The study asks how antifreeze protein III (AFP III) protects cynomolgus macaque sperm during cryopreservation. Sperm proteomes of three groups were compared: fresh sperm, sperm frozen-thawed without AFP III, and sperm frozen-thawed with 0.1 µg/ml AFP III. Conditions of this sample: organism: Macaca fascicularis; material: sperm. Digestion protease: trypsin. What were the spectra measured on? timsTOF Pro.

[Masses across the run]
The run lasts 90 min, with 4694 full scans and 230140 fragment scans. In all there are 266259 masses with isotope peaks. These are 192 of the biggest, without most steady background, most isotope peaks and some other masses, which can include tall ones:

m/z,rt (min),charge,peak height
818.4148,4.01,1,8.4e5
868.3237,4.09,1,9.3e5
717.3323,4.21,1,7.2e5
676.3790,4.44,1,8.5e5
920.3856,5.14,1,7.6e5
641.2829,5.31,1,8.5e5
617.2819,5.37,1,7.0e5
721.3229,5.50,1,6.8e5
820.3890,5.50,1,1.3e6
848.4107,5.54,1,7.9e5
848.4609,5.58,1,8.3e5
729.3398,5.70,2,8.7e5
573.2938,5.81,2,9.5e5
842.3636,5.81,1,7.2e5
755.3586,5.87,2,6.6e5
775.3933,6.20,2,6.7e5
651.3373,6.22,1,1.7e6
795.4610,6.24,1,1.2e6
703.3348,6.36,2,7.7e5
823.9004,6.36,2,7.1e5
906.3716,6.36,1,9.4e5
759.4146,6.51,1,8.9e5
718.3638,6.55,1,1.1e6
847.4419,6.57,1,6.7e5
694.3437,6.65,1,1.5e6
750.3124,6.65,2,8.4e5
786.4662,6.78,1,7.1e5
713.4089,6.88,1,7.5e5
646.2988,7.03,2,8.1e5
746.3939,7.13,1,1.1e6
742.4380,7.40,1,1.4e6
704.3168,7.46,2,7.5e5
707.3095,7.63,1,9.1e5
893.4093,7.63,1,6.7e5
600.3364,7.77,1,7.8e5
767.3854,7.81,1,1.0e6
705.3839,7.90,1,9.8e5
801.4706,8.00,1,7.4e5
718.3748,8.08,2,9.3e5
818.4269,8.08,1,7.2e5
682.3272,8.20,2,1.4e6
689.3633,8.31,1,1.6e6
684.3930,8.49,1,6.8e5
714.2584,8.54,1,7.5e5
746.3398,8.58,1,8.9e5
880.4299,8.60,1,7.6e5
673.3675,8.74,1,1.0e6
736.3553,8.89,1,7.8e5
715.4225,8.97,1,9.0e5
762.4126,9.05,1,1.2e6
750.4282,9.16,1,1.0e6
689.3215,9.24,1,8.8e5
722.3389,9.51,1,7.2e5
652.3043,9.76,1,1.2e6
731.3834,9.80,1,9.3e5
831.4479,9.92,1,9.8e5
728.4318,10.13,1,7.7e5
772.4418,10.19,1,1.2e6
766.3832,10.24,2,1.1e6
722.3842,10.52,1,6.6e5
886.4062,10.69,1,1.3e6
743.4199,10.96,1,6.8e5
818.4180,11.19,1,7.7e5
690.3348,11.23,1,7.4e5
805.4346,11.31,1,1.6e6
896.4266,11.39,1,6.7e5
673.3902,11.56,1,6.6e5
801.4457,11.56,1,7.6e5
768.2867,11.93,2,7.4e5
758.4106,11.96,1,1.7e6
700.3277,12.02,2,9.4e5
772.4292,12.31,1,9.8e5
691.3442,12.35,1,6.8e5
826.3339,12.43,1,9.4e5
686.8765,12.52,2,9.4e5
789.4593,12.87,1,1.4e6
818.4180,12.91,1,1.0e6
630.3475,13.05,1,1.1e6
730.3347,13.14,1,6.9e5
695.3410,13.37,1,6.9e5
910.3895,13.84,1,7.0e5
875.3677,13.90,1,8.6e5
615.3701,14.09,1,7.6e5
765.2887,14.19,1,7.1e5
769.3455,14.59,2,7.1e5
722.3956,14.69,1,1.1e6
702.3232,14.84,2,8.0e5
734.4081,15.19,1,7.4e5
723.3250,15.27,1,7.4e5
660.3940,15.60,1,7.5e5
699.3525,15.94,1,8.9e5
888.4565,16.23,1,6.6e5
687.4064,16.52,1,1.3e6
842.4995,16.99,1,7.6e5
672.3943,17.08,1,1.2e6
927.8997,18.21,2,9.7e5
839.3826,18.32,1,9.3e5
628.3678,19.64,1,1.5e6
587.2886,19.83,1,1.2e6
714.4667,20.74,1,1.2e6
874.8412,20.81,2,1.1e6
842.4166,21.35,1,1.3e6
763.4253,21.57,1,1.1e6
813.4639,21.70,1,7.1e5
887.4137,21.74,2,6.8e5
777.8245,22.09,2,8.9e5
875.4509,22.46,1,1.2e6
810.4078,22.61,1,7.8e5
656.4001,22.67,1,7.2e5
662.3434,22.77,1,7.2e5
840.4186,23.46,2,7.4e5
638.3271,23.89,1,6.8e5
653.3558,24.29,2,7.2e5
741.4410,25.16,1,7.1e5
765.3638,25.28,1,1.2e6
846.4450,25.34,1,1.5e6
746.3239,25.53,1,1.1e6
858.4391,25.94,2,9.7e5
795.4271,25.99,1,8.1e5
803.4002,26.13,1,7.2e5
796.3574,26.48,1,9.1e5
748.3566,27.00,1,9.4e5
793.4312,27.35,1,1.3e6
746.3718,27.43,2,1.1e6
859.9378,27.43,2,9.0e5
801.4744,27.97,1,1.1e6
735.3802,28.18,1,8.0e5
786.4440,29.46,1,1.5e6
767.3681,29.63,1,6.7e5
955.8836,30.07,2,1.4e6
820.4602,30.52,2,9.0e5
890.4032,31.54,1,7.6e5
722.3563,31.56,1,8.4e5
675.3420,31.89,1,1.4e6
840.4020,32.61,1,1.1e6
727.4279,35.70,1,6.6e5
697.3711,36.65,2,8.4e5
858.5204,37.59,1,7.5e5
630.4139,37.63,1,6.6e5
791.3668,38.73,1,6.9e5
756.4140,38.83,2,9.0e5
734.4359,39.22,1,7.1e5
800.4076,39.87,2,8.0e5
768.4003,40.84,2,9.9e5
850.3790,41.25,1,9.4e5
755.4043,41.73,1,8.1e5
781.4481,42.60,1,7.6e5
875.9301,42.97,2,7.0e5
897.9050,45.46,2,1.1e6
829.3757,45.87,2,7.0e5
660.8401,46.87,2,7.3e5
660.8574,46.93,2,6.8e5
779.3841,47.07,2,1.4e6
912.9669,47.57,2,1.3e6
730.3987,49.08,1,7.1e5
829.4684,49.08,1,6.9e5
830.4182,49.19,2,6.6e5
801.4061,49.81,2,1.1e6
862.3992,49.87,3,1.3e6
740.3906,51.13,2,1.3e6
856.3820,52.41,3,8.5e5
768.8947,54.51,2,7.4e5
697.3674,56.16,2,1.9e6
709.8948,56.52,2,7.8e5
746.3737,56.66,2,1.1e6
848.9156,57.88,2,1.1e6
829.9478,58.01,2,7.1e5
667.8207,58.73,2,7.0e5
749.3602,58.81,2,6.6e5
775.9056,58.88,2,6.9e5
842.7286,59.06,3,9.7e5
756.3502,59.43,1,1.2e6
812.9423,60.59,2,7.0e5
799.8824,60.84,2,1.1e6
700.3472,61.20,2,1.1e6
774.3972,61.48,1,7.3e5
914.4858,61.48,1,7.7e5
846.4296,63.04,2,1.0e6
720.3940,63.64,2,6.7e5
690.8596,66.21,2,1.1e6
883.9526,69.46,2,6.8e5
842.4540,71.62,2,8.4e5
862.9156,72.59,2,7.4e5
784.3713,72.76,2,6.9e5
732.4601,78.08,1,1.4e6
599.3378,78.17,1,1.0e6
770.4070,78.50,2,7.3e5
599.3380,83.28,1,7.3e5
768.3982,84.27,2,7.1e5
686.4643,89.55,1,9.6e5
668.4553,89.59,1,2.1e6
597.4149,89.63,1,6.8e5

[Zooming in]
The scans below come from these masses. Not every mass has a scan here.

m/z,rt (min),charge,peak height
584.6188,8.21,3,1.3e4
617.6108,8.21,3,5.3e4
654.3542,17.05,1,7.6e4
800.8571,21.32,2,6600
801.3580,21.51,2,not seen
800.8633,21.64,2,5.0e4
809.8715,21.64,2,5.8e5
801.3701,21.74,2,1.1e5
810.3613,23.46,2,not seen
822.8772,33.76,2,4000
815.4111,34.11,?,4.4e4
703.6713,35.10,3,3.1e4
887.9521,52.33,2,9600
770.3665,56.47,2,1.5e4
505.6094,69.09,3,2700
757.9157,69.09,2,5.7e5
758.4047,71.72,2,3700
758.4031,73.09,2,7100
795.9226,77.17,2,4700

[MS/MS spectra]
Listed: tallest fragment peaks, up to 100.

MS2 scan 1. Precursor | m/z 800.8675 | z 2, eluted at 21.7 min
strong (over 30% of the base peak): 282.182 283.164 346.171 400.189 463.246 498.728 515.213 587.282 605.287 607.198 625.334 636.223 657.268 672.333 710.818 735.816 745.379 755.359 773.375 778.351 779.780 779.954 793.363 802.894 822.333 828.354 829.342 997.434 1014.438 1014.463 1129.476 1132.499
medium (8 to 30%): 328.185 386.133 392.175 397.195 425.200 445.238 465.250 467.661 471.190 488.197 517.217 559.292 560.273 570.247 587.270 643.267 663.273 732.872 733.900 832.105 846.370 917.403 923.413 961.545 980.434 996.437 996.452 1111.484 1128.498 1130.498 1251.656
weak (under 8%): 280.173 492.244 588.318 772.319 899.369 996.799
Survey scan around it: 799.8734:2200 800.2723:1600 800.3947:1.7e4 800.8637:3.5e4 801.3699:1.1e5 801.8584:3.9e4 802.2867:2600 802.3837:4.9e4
Best candidate: no reliable match

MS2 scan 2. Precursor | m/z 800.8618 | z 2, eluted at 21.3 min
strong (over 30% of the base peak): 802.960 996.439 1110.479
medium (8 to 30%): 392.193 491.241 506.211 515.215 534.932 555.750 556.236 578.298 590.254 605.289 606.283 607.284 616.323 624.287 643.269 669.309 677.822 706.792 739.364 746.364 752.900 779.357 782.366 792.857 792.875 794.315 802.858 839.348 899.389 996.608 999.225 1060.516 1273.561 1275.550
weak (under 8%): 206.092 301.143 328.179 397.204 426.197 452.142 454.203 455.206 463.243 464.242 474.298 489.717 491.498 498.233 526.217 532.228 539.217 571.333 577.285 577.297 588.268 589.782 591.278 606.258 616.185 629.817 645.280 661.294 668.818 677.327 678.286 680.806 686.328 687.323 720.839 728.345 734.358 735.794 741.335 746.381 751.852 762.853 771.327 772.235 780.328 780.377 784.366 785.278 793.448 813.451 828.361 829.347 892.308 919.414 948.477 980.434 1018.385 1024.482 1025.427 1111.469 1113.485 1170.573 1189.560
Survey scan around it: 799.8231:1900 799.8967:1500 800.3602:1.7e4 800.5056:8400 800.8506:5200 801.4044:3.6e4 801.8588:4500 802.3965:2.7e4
Best candidate: VDLYNPAGQQD[Dehydrated]QDR
Match confidence: 45%
Next best: VDLYNPAGQQDQD[Dehydrated]R (40%)
Too few site-determining ions to place the modification firmly.
Peaks accounted for under the best match: b3+ at 328.179, y9-H2O++ at 489.717, b4+ at 491.241, y4+ at 515.215, y10++ at 555.750, b5-NH3+ at 588.268, b5+ at 605.289, y5+ at 643.269, y6+ at 771.327, y7+ at 828.361, y8+ at 899.389, y9+ at 996.439, y10+ at 1110.479, y11+ at 1273.561

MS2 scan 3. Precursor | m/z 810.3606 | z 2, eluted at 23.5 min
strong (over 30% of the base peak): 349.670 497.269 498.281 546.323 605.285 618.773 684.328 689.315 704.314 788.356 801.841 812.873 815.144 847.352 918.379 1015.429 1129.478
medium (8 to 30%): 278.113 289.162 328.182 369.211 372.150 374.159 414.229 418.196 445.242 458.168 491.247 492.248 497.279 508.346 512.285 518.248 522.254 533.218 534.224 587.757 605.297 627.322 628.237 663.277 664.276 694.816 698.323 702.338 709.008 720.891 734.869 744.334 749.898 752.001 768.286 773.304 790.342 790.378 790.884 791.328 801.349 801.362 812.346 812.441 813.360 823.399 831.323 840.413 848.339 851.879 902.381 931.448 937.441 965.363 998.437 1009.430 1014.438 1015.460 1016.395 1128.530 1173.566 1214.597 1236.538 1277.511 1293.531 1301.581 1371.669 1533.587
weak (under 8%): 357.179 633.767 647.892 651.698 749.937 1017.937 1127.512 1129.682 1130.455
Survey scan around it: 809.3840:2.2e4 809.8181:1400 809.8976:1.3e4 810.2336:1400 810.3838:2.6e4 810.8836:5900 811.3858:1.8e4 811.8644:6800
Best candidate: VDLYNPAGQQ[Deamidated]DQDR
Match confidence: 75%
Next best: VDLYNPAGQ[Deamidated]QDQDR (20%)
Too few site-determining ions to place the modification firmly.
Peaks accounted for under the best match: b3+ at 328.182, y3+ at 418.196, b4+ at 491.247, y4+ at 533.218, b5+ at 605.297, b6-H2O+ at 684.328, y12-NH3++ at 694.816, b6+ at 702.338, y6-NH3+ at 773.304, y6+ at 790.342, precursor-H2O++ at 801.362, precursor-NH3++ at 801.841, b8-NH3+ at 813.360, y7+ at 847.352, y8+ at 918.379, y9-NH3+ at 998.437, y9+ at 1015.429, y10+ at 1129.478

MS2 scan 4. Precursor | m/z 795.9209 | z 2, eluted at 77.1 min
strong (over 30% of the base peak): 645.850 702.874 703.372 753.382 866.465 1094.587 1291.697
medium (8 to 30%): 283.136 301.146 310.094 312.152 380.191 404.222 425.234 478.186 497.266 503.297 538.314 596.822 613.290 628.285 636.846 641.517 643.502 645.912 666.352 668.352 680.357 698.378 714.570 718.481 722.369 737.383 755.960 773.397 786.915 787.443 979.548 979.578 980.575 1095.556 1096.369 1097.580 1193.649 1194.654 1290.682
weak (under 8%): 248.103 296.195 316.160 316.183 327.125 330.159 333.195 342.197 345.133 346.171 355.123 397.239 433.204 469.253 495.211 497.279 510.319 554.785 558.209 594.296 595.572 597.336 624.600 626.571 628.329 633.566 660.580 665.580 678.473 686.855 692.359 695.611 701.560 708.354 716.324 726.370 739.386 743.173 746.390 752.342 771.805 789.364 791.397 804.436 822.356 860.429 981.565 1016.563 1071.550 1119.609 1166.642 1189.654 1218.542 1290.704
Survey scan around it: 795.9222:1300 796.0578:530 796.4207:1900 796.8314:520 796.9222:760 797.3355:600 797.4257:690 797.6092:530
Best candidate: VSNPVDILSYVAWK
Match confidence: 99%
Peaks accounted for: b3-H2O+ at 283.136, b3+ at 301.146, int PVD at 312.152, y2-NH3+ at 316.160, y2+ at 333.195, int DIL at 342.197, b4-H2O+ at 380.191, y3+ at 404.222, y7-NH3++ at 425.234, b5+ at 497.266, y4+ at 503.297, b6-H2O+ at 594.296, y10++ at 597.336, y11-H2O++ at 636.846, y11++ at 645.850, y5+ at 666.352, y12++ at 702.874, b7-NH3+ at 708.354, y13-H2O++ at 737.383, y13++ at 746.390, y6+ at 753.382, precursor-H2O++ at 786.915, y7+ at 866.465, y8+ at 979.548, b10-NH3+ at 1071.550, y9+ at 1094.587, y10+ at 1193.649, y11+ at 1290.704

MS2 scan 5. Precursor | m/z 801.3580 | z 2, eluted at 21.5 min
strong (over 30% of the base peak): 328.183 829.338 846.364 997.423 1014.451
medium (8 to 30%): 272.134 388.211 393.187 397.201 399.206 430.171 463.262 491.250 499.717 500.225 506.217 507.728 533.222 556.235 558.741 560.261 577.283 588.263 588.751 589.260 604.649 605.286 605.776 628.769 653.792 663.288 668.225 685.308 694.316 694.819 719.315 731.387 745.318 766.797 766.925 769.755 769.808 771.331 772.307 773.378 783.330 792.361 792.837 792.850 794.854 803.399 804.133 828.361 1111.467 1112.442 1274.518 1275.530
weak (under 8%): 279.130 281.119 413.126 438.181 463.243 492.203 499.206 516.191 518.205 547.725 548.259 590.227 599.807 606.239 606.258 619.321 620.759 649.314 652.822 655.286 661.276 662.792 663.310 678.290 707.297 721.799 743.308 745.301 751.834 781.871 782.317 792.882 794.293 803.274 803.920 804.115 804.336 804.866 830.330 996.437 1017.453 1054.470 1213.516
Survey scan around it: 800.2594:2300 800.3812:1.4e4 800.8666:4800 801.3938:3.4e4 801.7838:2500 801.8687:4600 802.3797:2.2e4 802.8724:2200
Best candidate: VDLYN[Ammonia-loss]PAGQQDQDR
Match confidence: 65%
Next best: VDLYNPAGQ[Ammonia-loss]QDQDR (5%)
Too few site-determining ions to place the modification firmly.
Peaks accounted for under the best match: y2-H2O+ at 272.134, b3+ at 328.183, b4+ at 491.250, y9++ at 507.728, y4-NH3+ at 516.191, y4+ at 533.222, y10-NH3++ at 547.725, y10++ at 556.235, b5+ at 588.263, y11-H2O++ at 628.769, y5+ at 661.276, b6+ at 685.308, y12++ at 694.316, y12++ iso1 at 694.819, y13-NH3++ at 743.308, y13++ at 751.834, y6-H2O+ at 771.331, y6-NH3+ at 772.307, precursor-H2O++ at 792.361, precursor-NH3++ at 792.850, y7-H2O+ at 828.361, y7-NH3+ at 829.338, y7+ at 846.364, y9-H2O+ at 996.437, y9-NH3+ at 997.423, y9+ at 1014.451, y10+ at 1111.467, y11+ at 1274.518, y11+ iso1 at 1275.530

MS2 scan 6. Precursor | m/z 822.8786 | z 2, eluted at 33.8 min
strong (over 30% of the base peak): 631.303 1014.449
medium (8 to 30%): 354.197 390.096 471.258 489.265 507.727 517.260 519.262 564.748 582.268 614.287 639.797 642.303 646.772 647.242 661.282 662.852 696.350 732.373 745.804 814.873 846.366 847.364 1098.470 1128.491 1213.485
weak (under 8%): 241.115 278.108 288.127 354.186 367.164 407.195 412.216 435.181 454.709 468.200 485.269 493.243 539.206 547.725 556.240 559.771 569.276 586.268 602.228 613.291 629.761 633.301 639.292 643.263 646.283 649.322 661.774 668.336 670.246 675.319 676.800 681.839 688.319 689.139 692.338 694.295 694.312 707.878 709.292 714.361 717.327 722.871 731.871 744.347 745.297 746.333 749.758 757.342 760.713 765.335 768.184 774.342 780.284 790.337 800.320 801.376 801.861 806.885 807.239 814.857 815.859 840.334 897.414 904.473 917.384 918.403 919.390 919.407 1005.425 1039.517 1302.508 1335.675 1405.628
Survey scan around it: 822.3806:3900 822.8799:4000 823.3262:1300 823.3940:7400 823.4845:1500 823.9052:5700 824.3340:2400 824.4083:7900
Best candidate: [Delta:H(2)C(2)]-VDLYNPAGQQDQDR
Match confidence: 35%
Peaks accounted for: b2+ at 241.115, b3+ at 354.197, a4+ at 489.265, y9++ at 507.727, b4+ at 517.260, y10-NH3++ at 556.240, y10++ at 564.748, b5-H2O+ at 613.291, b5+ at 631.303, y11++ at 646.283, y5+ at 661.282, y12-NH3++ at 694.312, y7+ at 846.366, y9+ at 1014.449, y10+ at 1128.491

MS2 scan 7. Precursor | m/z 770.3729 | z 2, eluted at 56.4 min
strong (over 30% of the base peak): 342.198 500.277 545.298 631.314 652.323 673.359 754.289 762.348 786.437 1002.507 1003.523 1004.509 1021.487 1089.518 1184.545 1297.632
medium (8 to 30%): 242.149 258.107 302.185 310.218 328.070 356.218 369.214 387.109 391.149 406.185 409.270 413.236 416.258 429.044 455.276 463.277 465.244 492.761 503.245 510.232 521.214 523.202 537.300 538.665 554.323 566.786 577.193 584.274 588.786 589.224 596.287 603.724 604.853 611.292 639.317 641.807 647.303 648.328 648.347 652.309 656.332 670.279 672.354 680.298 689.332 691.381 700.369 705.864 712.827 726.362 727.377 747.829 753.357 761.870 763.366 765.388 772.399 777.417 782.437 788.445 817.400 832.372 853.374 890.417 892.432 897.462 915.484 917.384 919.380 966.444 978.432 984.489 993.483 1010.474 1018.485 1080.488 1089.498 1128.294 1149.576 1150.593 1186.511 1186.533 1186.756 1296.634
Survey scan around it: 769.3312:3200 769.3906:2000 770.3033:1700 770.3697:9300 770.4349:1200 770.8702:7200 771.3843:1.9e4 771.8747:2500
Best candidate: DQFFSELQEIQR
Match confidence: 99%
Peaks accounted for: y3+ at 416.258, y8-H2O++ at 492.761, int QFFS at 510.232, y4+ at 545.298, y9-NH3++ at 566.786, y5-NH3+ at 656.332, y5+ at 673.359, b6+ at 754.289, y6+ at 786.437, y7-H2O+ at 897.462, y7+ at 915.484, y8-H2O+ at 984.489, y8+ at 1002.507, y9+ at 1149.576, y10+ at 1296.634

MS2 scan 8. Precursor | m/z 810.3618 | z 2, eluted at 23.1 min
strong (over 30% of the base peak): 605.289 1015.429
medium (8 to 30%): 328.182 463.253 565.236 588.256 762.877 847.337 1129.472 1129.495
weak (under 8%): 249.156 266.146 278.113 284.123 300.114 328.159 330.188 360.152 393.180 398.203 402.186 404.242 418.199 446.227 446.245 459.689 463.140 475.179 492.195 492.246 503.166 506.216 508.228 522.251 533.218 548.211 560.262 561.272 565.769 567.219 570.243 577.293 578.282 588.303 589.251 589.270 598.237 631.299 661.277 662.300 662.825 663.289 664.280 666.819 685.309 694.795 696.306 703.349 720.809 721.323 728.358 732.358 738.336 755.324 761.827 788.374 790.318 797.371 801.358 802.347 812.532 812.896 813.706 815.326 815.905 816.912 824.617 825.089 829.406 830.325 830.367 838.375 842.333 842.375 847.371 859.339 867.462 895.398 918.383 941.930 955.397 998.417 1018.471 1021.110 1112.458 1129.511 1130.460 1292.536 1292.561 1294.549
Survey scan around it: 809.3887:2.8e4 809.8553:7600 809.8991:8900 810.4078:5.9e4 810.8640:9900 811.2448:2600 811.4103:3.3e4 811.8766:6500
Best candidate: VDLYNPAGQ[Deamidated]QDQDR
Match confidence: 90%
Next best: VDLYNPAGQQ[Deamidated]DQDR (10%)
Too few site-determining ions to place the modification firmly.
Peaks accounted for under the best match: b3+ at 328.182, y3+ at 418.199, y8++ at 459.689, int DLYN at 506.216, y9++ at 508.228, y4+ at 533.218, y10++ at 565.236, a5+ at 577.293, b5-NH3+ at 588.256, int PAGQ[Deamidated]QD at 598.237, b5+ at 605.289, y5+ at 661.277, b6-NH3+ at 685.309, y12-NH3++ at 694.795, y6+ at 790.318, precursor-H2O++ at 801.358, y7-NH3+ at 830.325, y7+ at 847.337, y8+ at 918.383, y9-NH3+ at 998.417, y9+ at 1015.429, y10-NH3+ at 1112.458, y10+ at 1129.495, y11+ at 1292.561

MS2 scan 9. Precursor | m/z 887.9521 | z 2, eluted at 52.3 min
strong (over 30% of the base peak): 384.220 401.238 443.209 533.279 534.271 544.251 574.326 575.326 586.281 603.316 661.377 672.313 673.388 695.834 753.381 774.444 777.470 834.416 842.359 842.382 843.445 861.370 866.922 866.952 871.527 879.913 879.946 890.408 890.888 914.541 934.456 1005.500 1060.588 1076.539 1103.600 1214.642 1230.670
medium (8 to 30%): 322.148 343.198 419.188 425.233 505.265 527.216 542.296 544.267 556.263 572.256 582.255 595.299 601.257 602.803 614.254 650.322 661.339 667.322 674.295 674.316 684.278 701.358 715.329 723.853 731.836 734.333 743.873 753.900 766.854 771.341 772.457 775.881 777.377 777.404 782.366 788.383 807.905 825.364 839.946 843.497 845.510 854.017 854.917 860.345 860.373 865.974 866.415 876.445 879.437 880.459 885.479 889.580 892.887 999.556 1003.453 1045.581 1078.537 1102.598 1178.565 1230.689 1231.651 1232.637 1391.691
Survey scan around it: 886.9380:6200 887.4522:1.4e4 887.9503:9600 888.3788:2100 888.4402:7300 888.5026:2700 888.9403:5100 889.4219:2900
Best candidate: unassigned

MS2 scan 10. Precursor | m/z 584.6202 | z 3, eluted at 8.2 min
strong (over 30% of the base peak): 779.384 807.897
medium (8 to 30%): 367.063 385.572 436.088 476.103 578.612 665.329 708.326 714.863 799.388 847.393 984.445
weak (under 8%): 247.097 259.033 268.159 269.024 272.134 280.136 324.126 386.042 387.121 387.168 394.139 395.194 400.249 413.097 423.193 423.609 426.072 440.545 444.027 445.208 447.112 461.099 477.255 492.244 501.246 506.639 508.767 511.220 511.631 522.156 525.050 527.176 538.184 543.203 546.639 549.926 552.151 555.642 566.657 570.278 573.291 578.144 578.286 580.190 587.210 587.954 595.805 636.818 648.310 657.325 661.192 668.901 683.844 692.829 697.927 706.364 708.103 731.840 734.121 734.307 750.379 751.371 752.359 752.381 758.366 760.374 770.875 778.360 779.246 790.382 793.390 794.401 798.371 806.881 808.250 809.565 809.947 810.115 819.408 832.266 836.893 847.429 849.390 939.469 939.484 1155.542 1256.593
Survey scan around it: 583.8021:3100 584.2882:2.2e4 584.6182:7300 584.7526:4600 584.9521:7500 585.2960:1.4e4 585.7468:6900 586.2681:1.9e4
Best candidate: HGEVGSALHRESFT[Dehydrated]SR
Match confidence: 40%
Next best: HGEVGSALHRESFTS[Dehydrated]R (25%); HGEVGSALHRE[Dehydrated]SFTSR (15%); HGEVGSALHRES[Dehydrated]FTSR (10%)
Too few site-determining ions to place the modification firmly.
Peaks accounted for under the best match: b3+ at 324.126, b4+ at 423.193, y8-H2O++ at 492.244, y8++ at 501.246, b11-H2O++ at 578.286, precursor-H2O+++ at 578.612, y11++ at 636.818, y12++ at 665.329, y6+ at 708.326, y13++ at 714.863, b8+ at 751.371, y14-NH3++ at 770.875, y14++ at 779.384, y15-NH3++ at 799.388, y15++ at 807.897, y7-NH3+ at 847.393, y8-NH3+ at 984.445, b11-H2O+ at 1155.542

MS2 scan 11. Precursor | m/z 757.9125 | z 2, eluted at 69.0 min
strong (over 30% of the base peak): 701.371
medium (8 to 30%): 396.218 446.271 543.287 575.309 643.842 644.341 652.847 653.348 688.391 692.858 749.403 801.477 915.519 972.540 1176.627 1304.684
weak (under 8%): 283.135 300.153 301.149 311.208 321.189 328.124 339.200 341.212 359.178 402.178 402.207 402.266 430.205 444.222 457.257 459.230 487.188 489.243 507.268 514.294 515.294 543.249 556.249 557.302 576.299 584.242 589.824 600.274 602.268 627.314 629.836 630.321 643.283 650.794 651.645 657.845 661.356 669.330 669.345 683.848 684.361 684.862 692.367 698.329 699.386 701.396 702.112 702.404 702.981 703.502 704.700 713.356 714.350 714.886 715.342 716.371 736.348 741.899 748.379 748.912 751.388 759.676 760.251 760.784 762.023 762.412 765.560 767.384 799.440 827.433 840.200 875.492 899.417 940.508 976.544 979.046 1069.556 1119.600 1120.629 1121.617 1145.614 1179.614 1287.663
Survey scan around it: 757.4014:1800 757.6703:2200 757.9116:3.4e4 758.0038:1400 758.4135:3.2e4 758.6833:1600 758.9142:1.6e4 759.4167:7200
Best candidate: IPQGFGNLLEGLTR
Match confidence: 99%
Peaks accounted for: int PQG at 283.135, int LEG at 300.153, a3+ at 311.208, b3-H2O+ at 321.189, b3+ at 339.200, b4+ at 396.218, int PQGF at 430.205, y4+ at 446.271, a5+ at 515.294, b5+ at 543.287, y5-H2O+ at 557.302, y5+ at 575.309, y12-H2O++ at 643.842, y12-H2O++ iso1 at 644.341, y12++ at 652.847, y12++ iso1 at 653.348, y6+ at 688.391, y13-H2O++ at 692.367, y13-NH3++ at 692.858, y13++ at 701.371, b7+ at 714.350, precursor-H2O++ at 748.912, precursor-NH3++ at 749.403, a8+ at 799.440, y7+ at 801.477, b8+ at 827.433, y8+ at 915.519, b9+ at 940.508, y9+ at 972.540, b10+ at 1069.556, y10+ at 1119.600, y11+ at 1176.627, y12-NH3+ at 1287.663, y12+ at 1304.684

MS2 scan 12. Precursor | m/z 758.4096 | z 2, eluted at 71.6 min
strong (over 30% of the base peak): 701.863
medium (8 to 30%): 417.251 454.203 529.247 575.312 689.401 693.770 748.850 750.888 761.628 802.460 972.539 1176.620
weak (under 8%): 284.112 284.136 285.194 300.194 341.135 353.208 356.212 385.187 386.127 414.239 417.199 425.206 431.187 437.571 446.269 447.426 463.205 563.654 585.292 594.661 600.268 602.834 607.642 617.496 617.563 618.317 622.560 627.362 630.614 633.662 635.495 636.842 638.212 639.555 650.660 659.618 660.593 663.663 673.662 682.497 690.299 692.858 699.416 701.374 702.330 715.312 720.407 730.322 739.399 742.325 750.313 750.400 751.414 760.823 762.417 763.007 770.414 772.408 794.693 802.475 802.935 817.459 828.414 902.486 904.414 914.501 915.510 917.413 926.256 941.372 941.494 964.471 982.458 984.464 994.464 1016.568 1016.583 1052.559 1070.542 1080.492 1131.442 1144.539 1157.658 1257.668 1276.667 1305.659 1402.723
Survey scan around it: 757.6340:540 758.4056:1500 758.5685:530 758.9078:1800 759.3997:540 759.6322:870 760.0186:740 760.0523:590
Relative to scan 11, the neutral mass is about 0.99 Da heavier. The peaks in common include scan 11's y4+, y5+, y8+, y9+ and y11+. Shifted by that mass, divided by the ion's charge: scan 11's b8+ to 828.414, b9+ to 941.494, b10+ to 1070.542, y12+ to 1305.659, y13++ to 701.863.
Best candidate: IPQ[Deamidated]GFGNLLEGLTR
Match confidence: 98%
Peaks accounted for: int LLE at 356.212, int PQ[Deamidated]GF at 431.187, y4+ at 446.269, y5+ at 575.312, y13-H2O++ at 692.858, y13++ at 701.863, b8+ at 828.414, y8+ at 915.510, b9+ at 941.494, y9+ at 972.539, b10+ at 1070.542, y11+ at 1176.620, y12+ at 1305.659, y13+ at 1402.723

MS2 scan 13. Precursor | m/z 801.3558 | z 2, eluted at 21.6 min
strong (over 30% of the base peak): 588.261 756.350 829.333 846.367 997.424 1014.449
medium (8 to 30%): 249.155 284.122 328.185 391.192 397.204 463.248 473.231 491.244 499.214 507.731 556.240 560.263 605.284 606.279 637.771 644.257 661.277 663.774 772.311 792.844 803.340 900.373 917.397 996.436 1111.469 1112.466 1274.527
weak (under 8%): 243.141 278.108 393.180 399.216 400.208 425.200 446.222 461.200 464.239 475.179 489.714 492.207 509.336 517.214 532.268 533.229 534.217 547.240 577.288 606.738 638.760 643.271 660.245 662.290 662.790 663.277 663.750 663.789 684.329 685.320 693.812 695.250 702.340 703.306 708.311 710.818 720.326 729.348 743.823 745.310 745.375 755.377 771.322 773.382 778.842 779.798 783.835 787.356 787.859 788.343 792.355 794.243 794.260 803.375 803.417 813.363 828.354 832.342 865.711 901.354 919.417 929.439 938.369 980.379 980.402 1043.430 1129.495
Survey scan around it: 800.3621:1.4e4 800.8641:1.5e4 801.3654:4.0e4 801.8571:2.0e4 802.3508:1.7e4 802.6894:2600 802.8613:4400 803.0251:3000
Best candidate: none found

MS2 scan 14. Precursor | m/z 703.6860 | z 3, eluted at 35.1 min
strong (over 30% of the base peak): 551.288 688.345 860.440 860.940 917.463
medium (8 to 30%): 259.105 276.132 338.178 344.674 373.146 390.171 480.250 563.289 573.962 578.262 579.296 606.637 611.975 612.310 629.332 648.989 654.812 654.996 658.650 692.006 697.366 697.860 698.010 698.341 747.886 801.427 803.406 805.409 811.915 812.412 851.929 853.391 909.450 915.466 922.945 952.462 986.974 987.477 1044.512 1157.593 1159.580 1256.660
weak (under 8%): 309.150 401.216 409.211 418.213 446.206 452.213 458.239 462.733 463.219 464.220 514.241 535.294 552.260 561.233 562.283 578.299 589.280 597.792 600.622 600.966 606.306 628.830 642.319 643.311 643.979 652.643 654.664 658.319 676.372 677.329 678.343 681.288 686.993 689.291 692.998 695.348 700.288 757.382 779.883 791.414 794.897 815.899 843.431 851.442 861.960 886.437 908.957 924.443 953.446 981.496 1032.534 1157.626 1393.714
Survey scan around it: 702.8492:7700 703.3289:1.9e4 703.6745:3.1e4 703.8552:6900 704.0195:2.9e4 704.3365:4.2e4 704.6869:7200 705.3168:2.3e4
Best candidate: FQNPQTHVIENLHAAAYR
Match confidence: 99%
Peaks accounted for: b2-NH3+ at 259.105, b2+ at 276.132, y2+ at 338.178, y6++ at 344.674, b3-NH3+ at 373.146, b3+ at 390.171, y7++ at 401.216, y3+ at 409.211, y8++ at 458.239, y4-NH3+ at 463.219, int PQTH at 464.220, y4+ at 480.250, y9-NH3++ at 514.241, y5+ at 551.288, int PQTHV at 563.289, y15+++ at 573.962, y10++ at 579.296, b10-NH3++ at 589.280, b10++ at 597.792, y16+++ at 611.975, y16+++ iso1 at 612.310, y11++ at 628.830, y17+++ at 654.664, b11++ at 654.812, int PQTHVI at 676.372, y6+ at 688.345, y12++ at 697.366, precursor-NH3+++ at 698.010, precursor-NH3+++ iso1 at 698.341, y13++ at 747.886, b13++ at 779.883, y7+ at 801.427, y14-NH3++ at 803.406, y14++ at 811.915, y14++ iso1 at 812.412, y15-H2O++ at 851.442, y15-NH3++ at 851.929, b7+ at 853.391, y15++ at 860.440, y15++ iso1 at 860.940, b16++ at 886.437, y16-NH3++ at 908.957, y8+ at 915.466, y16++ at 917.463, b8+ at 952.462, y17++ at 981.496, y9+ at 1044.512, y10+ at 1157.593, y11+ at 1256.660, y12+ at 1393.714

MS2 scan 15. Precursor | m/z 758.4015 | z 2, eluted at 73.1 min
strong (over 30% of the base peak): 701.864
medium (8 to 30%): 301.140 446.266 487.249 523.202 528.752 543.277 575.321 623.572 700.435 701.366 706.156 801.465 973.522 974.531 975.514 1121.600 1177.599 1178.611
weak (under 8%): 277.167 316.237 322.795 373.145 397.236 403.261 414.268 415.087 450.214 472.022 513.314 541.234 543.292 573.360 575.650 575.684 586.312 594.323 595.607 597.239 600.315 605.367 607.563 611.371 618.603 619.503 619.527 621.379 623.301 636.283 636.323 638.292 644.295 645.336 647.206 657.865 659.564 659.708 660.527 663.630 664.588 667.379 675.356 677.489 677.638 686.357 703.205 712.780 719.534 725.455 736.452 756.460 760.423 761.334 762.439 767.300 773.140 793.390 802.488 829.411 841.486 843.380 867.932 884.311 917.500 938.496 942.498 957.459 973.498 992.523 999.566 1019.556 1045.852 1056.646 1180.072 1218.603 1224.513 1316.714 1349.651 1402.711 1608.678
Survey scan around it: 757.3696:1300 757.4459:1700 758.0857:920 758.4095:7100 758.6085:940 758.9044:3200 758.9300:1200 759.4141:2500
Same precursor as scan 12. A modification may sit on another residue here, which would move the fragments between the two sites. The peaks in common include scan 12's y4+, y5+, y13+ and y13++.
Best candidate: IPQGFGN[Deamidated]LLEGLTR
Match confidence: 60%
Peaks accounted for: y4+ at 446.266, b5+ at 543.292, y5+ at 575.321, b6+ at 600.315, y13++ at 701.864, y7+ at 801.465, y9+ at 973.522, y11+ at 1177.599, y11+ iso1 at 1178.611, y13+ at 1402.711

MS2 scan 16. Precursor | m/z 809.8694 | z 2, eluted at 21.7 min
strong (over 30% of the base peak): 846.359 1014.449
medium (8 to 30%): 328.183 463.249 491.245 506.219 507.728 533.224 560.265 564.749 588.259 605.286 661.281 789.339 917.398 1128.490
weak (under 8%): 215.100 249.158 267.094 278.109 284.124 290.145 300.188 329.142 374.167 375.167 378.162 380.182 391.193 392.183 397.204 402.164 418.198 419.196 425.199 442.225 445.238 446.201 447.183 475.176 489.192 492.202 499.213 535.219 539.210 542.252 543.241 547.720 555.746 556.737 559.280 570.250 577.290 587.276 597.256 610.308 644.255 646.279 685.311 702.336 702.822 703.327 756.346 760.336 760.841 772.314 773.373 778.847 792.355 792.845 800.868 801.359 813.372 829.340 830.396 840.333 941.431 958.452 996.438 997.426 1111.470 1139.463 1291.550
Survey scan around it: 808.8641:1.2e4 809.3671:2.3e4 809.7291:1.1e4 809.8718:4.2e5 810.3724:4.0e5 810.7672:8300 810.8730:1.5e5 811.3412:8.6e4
Relative to scan 8, the neutral mass is about 0.98 Da lighter. Shared peaks include scan 8's b3+, b5+, y3+, y4+ and y5+. Moved by the same mass, divided by the ion's charge: that scan's y6+ to 789.339, y7+ to 846.359, y8+ to 917.398, y9+ to 1014.449, y9++ to 507.728.
Best candidate: VDLYNPAGQQDQDR
Match confidence: 99%
Peaks accounted for: b2+ at 215.100, int YN at 278.109, y2+ at 290.145, a3+ at 300.188, b3+ at 328.183, int LYN at 391.193, y3+ at 418.198, int YNPA at 446.201, a4+ at 463.249, b4+ at 491.245, y9-NH3++ at 499.213, int DLYN at 506.219, y9++ at 507.728, y4+ at 533.224, y10-H2O++ at 555.746, y10++ at 564.749, a5+ at 577.290, b5-H2O+ at 587.276, b5-NH3+ at 588.259, int PAGQQD at 597.256, b5+ at 605.286, y5-NH3+ at 644.255, y11++ at 646.279, y5+ at 661.281, b6-NH3+ at 685.311, b6+ at 702.336, y12++ at 702.822, y12++ iso1 at 703.327, b7-NH3+ at 756.346, y13++ at 760.336, y13++ iso1 at 760.841, y6-NH3+ at 772.314, b7+ at 773.373, y6+ at 789.339, precursor-H2O++ at 800.868, precursor-NH3++ at 801.359, b8-NH3+ at 813.372, y7-NH3+ at 829.340, b8+ at 830.396, y7+ at 846.359, y8+ at 917.398, b9-NH3+ at 941.431, b9+ at 958.452, y9-H2O+ at 996.438, y9-NH3+ at 997.426, y9+ at 1014.449, y10-NH3+ at 1111.470, y10+ at 1128.490, y11+ at 1291.550

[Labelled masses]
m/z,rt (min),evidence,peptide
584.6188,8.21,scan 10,HGEVGSALHRESFT[Dehydrated]SR (site uncertain)
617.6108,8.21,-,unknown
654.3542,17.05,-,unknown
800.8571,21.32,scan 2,VDLYNPAGQQD[Dehydrated]QDR (site uncertain)
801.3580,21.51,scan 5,VDLYN[Ammonia-loss]PAGQQDQDR (uncertain)
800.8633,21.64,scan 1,unknown
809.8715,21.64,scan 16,VDLYNPAGQQDQDR
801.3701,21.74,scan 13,unknown
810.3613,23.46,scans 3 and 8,VDLYNPAGQ[Deamidated]QDQDR (site uncertain)
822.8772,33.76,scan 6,[Delta:H(2)C(2)]-VDLYNPAGQQDQDR (only a guess)
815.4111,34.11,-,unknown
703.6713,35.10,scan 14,FQNPQTHVIENLHAAAYR
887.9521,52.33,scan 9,unknown
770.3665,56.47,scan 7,DQFFSELQEIQR
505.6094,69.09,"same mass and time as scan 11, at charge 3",IPQGFGNLLEGLTR
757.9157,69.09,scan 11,IPQGFGNLLEGLTR
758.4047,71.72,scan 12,IPQ[Deamidated]GFGNLLEGLTR
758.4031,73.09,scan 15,IPQGFGN[Deamidated]LLEGLTR (uncertain)
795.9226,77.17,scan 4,VSNPVDILSYVAWK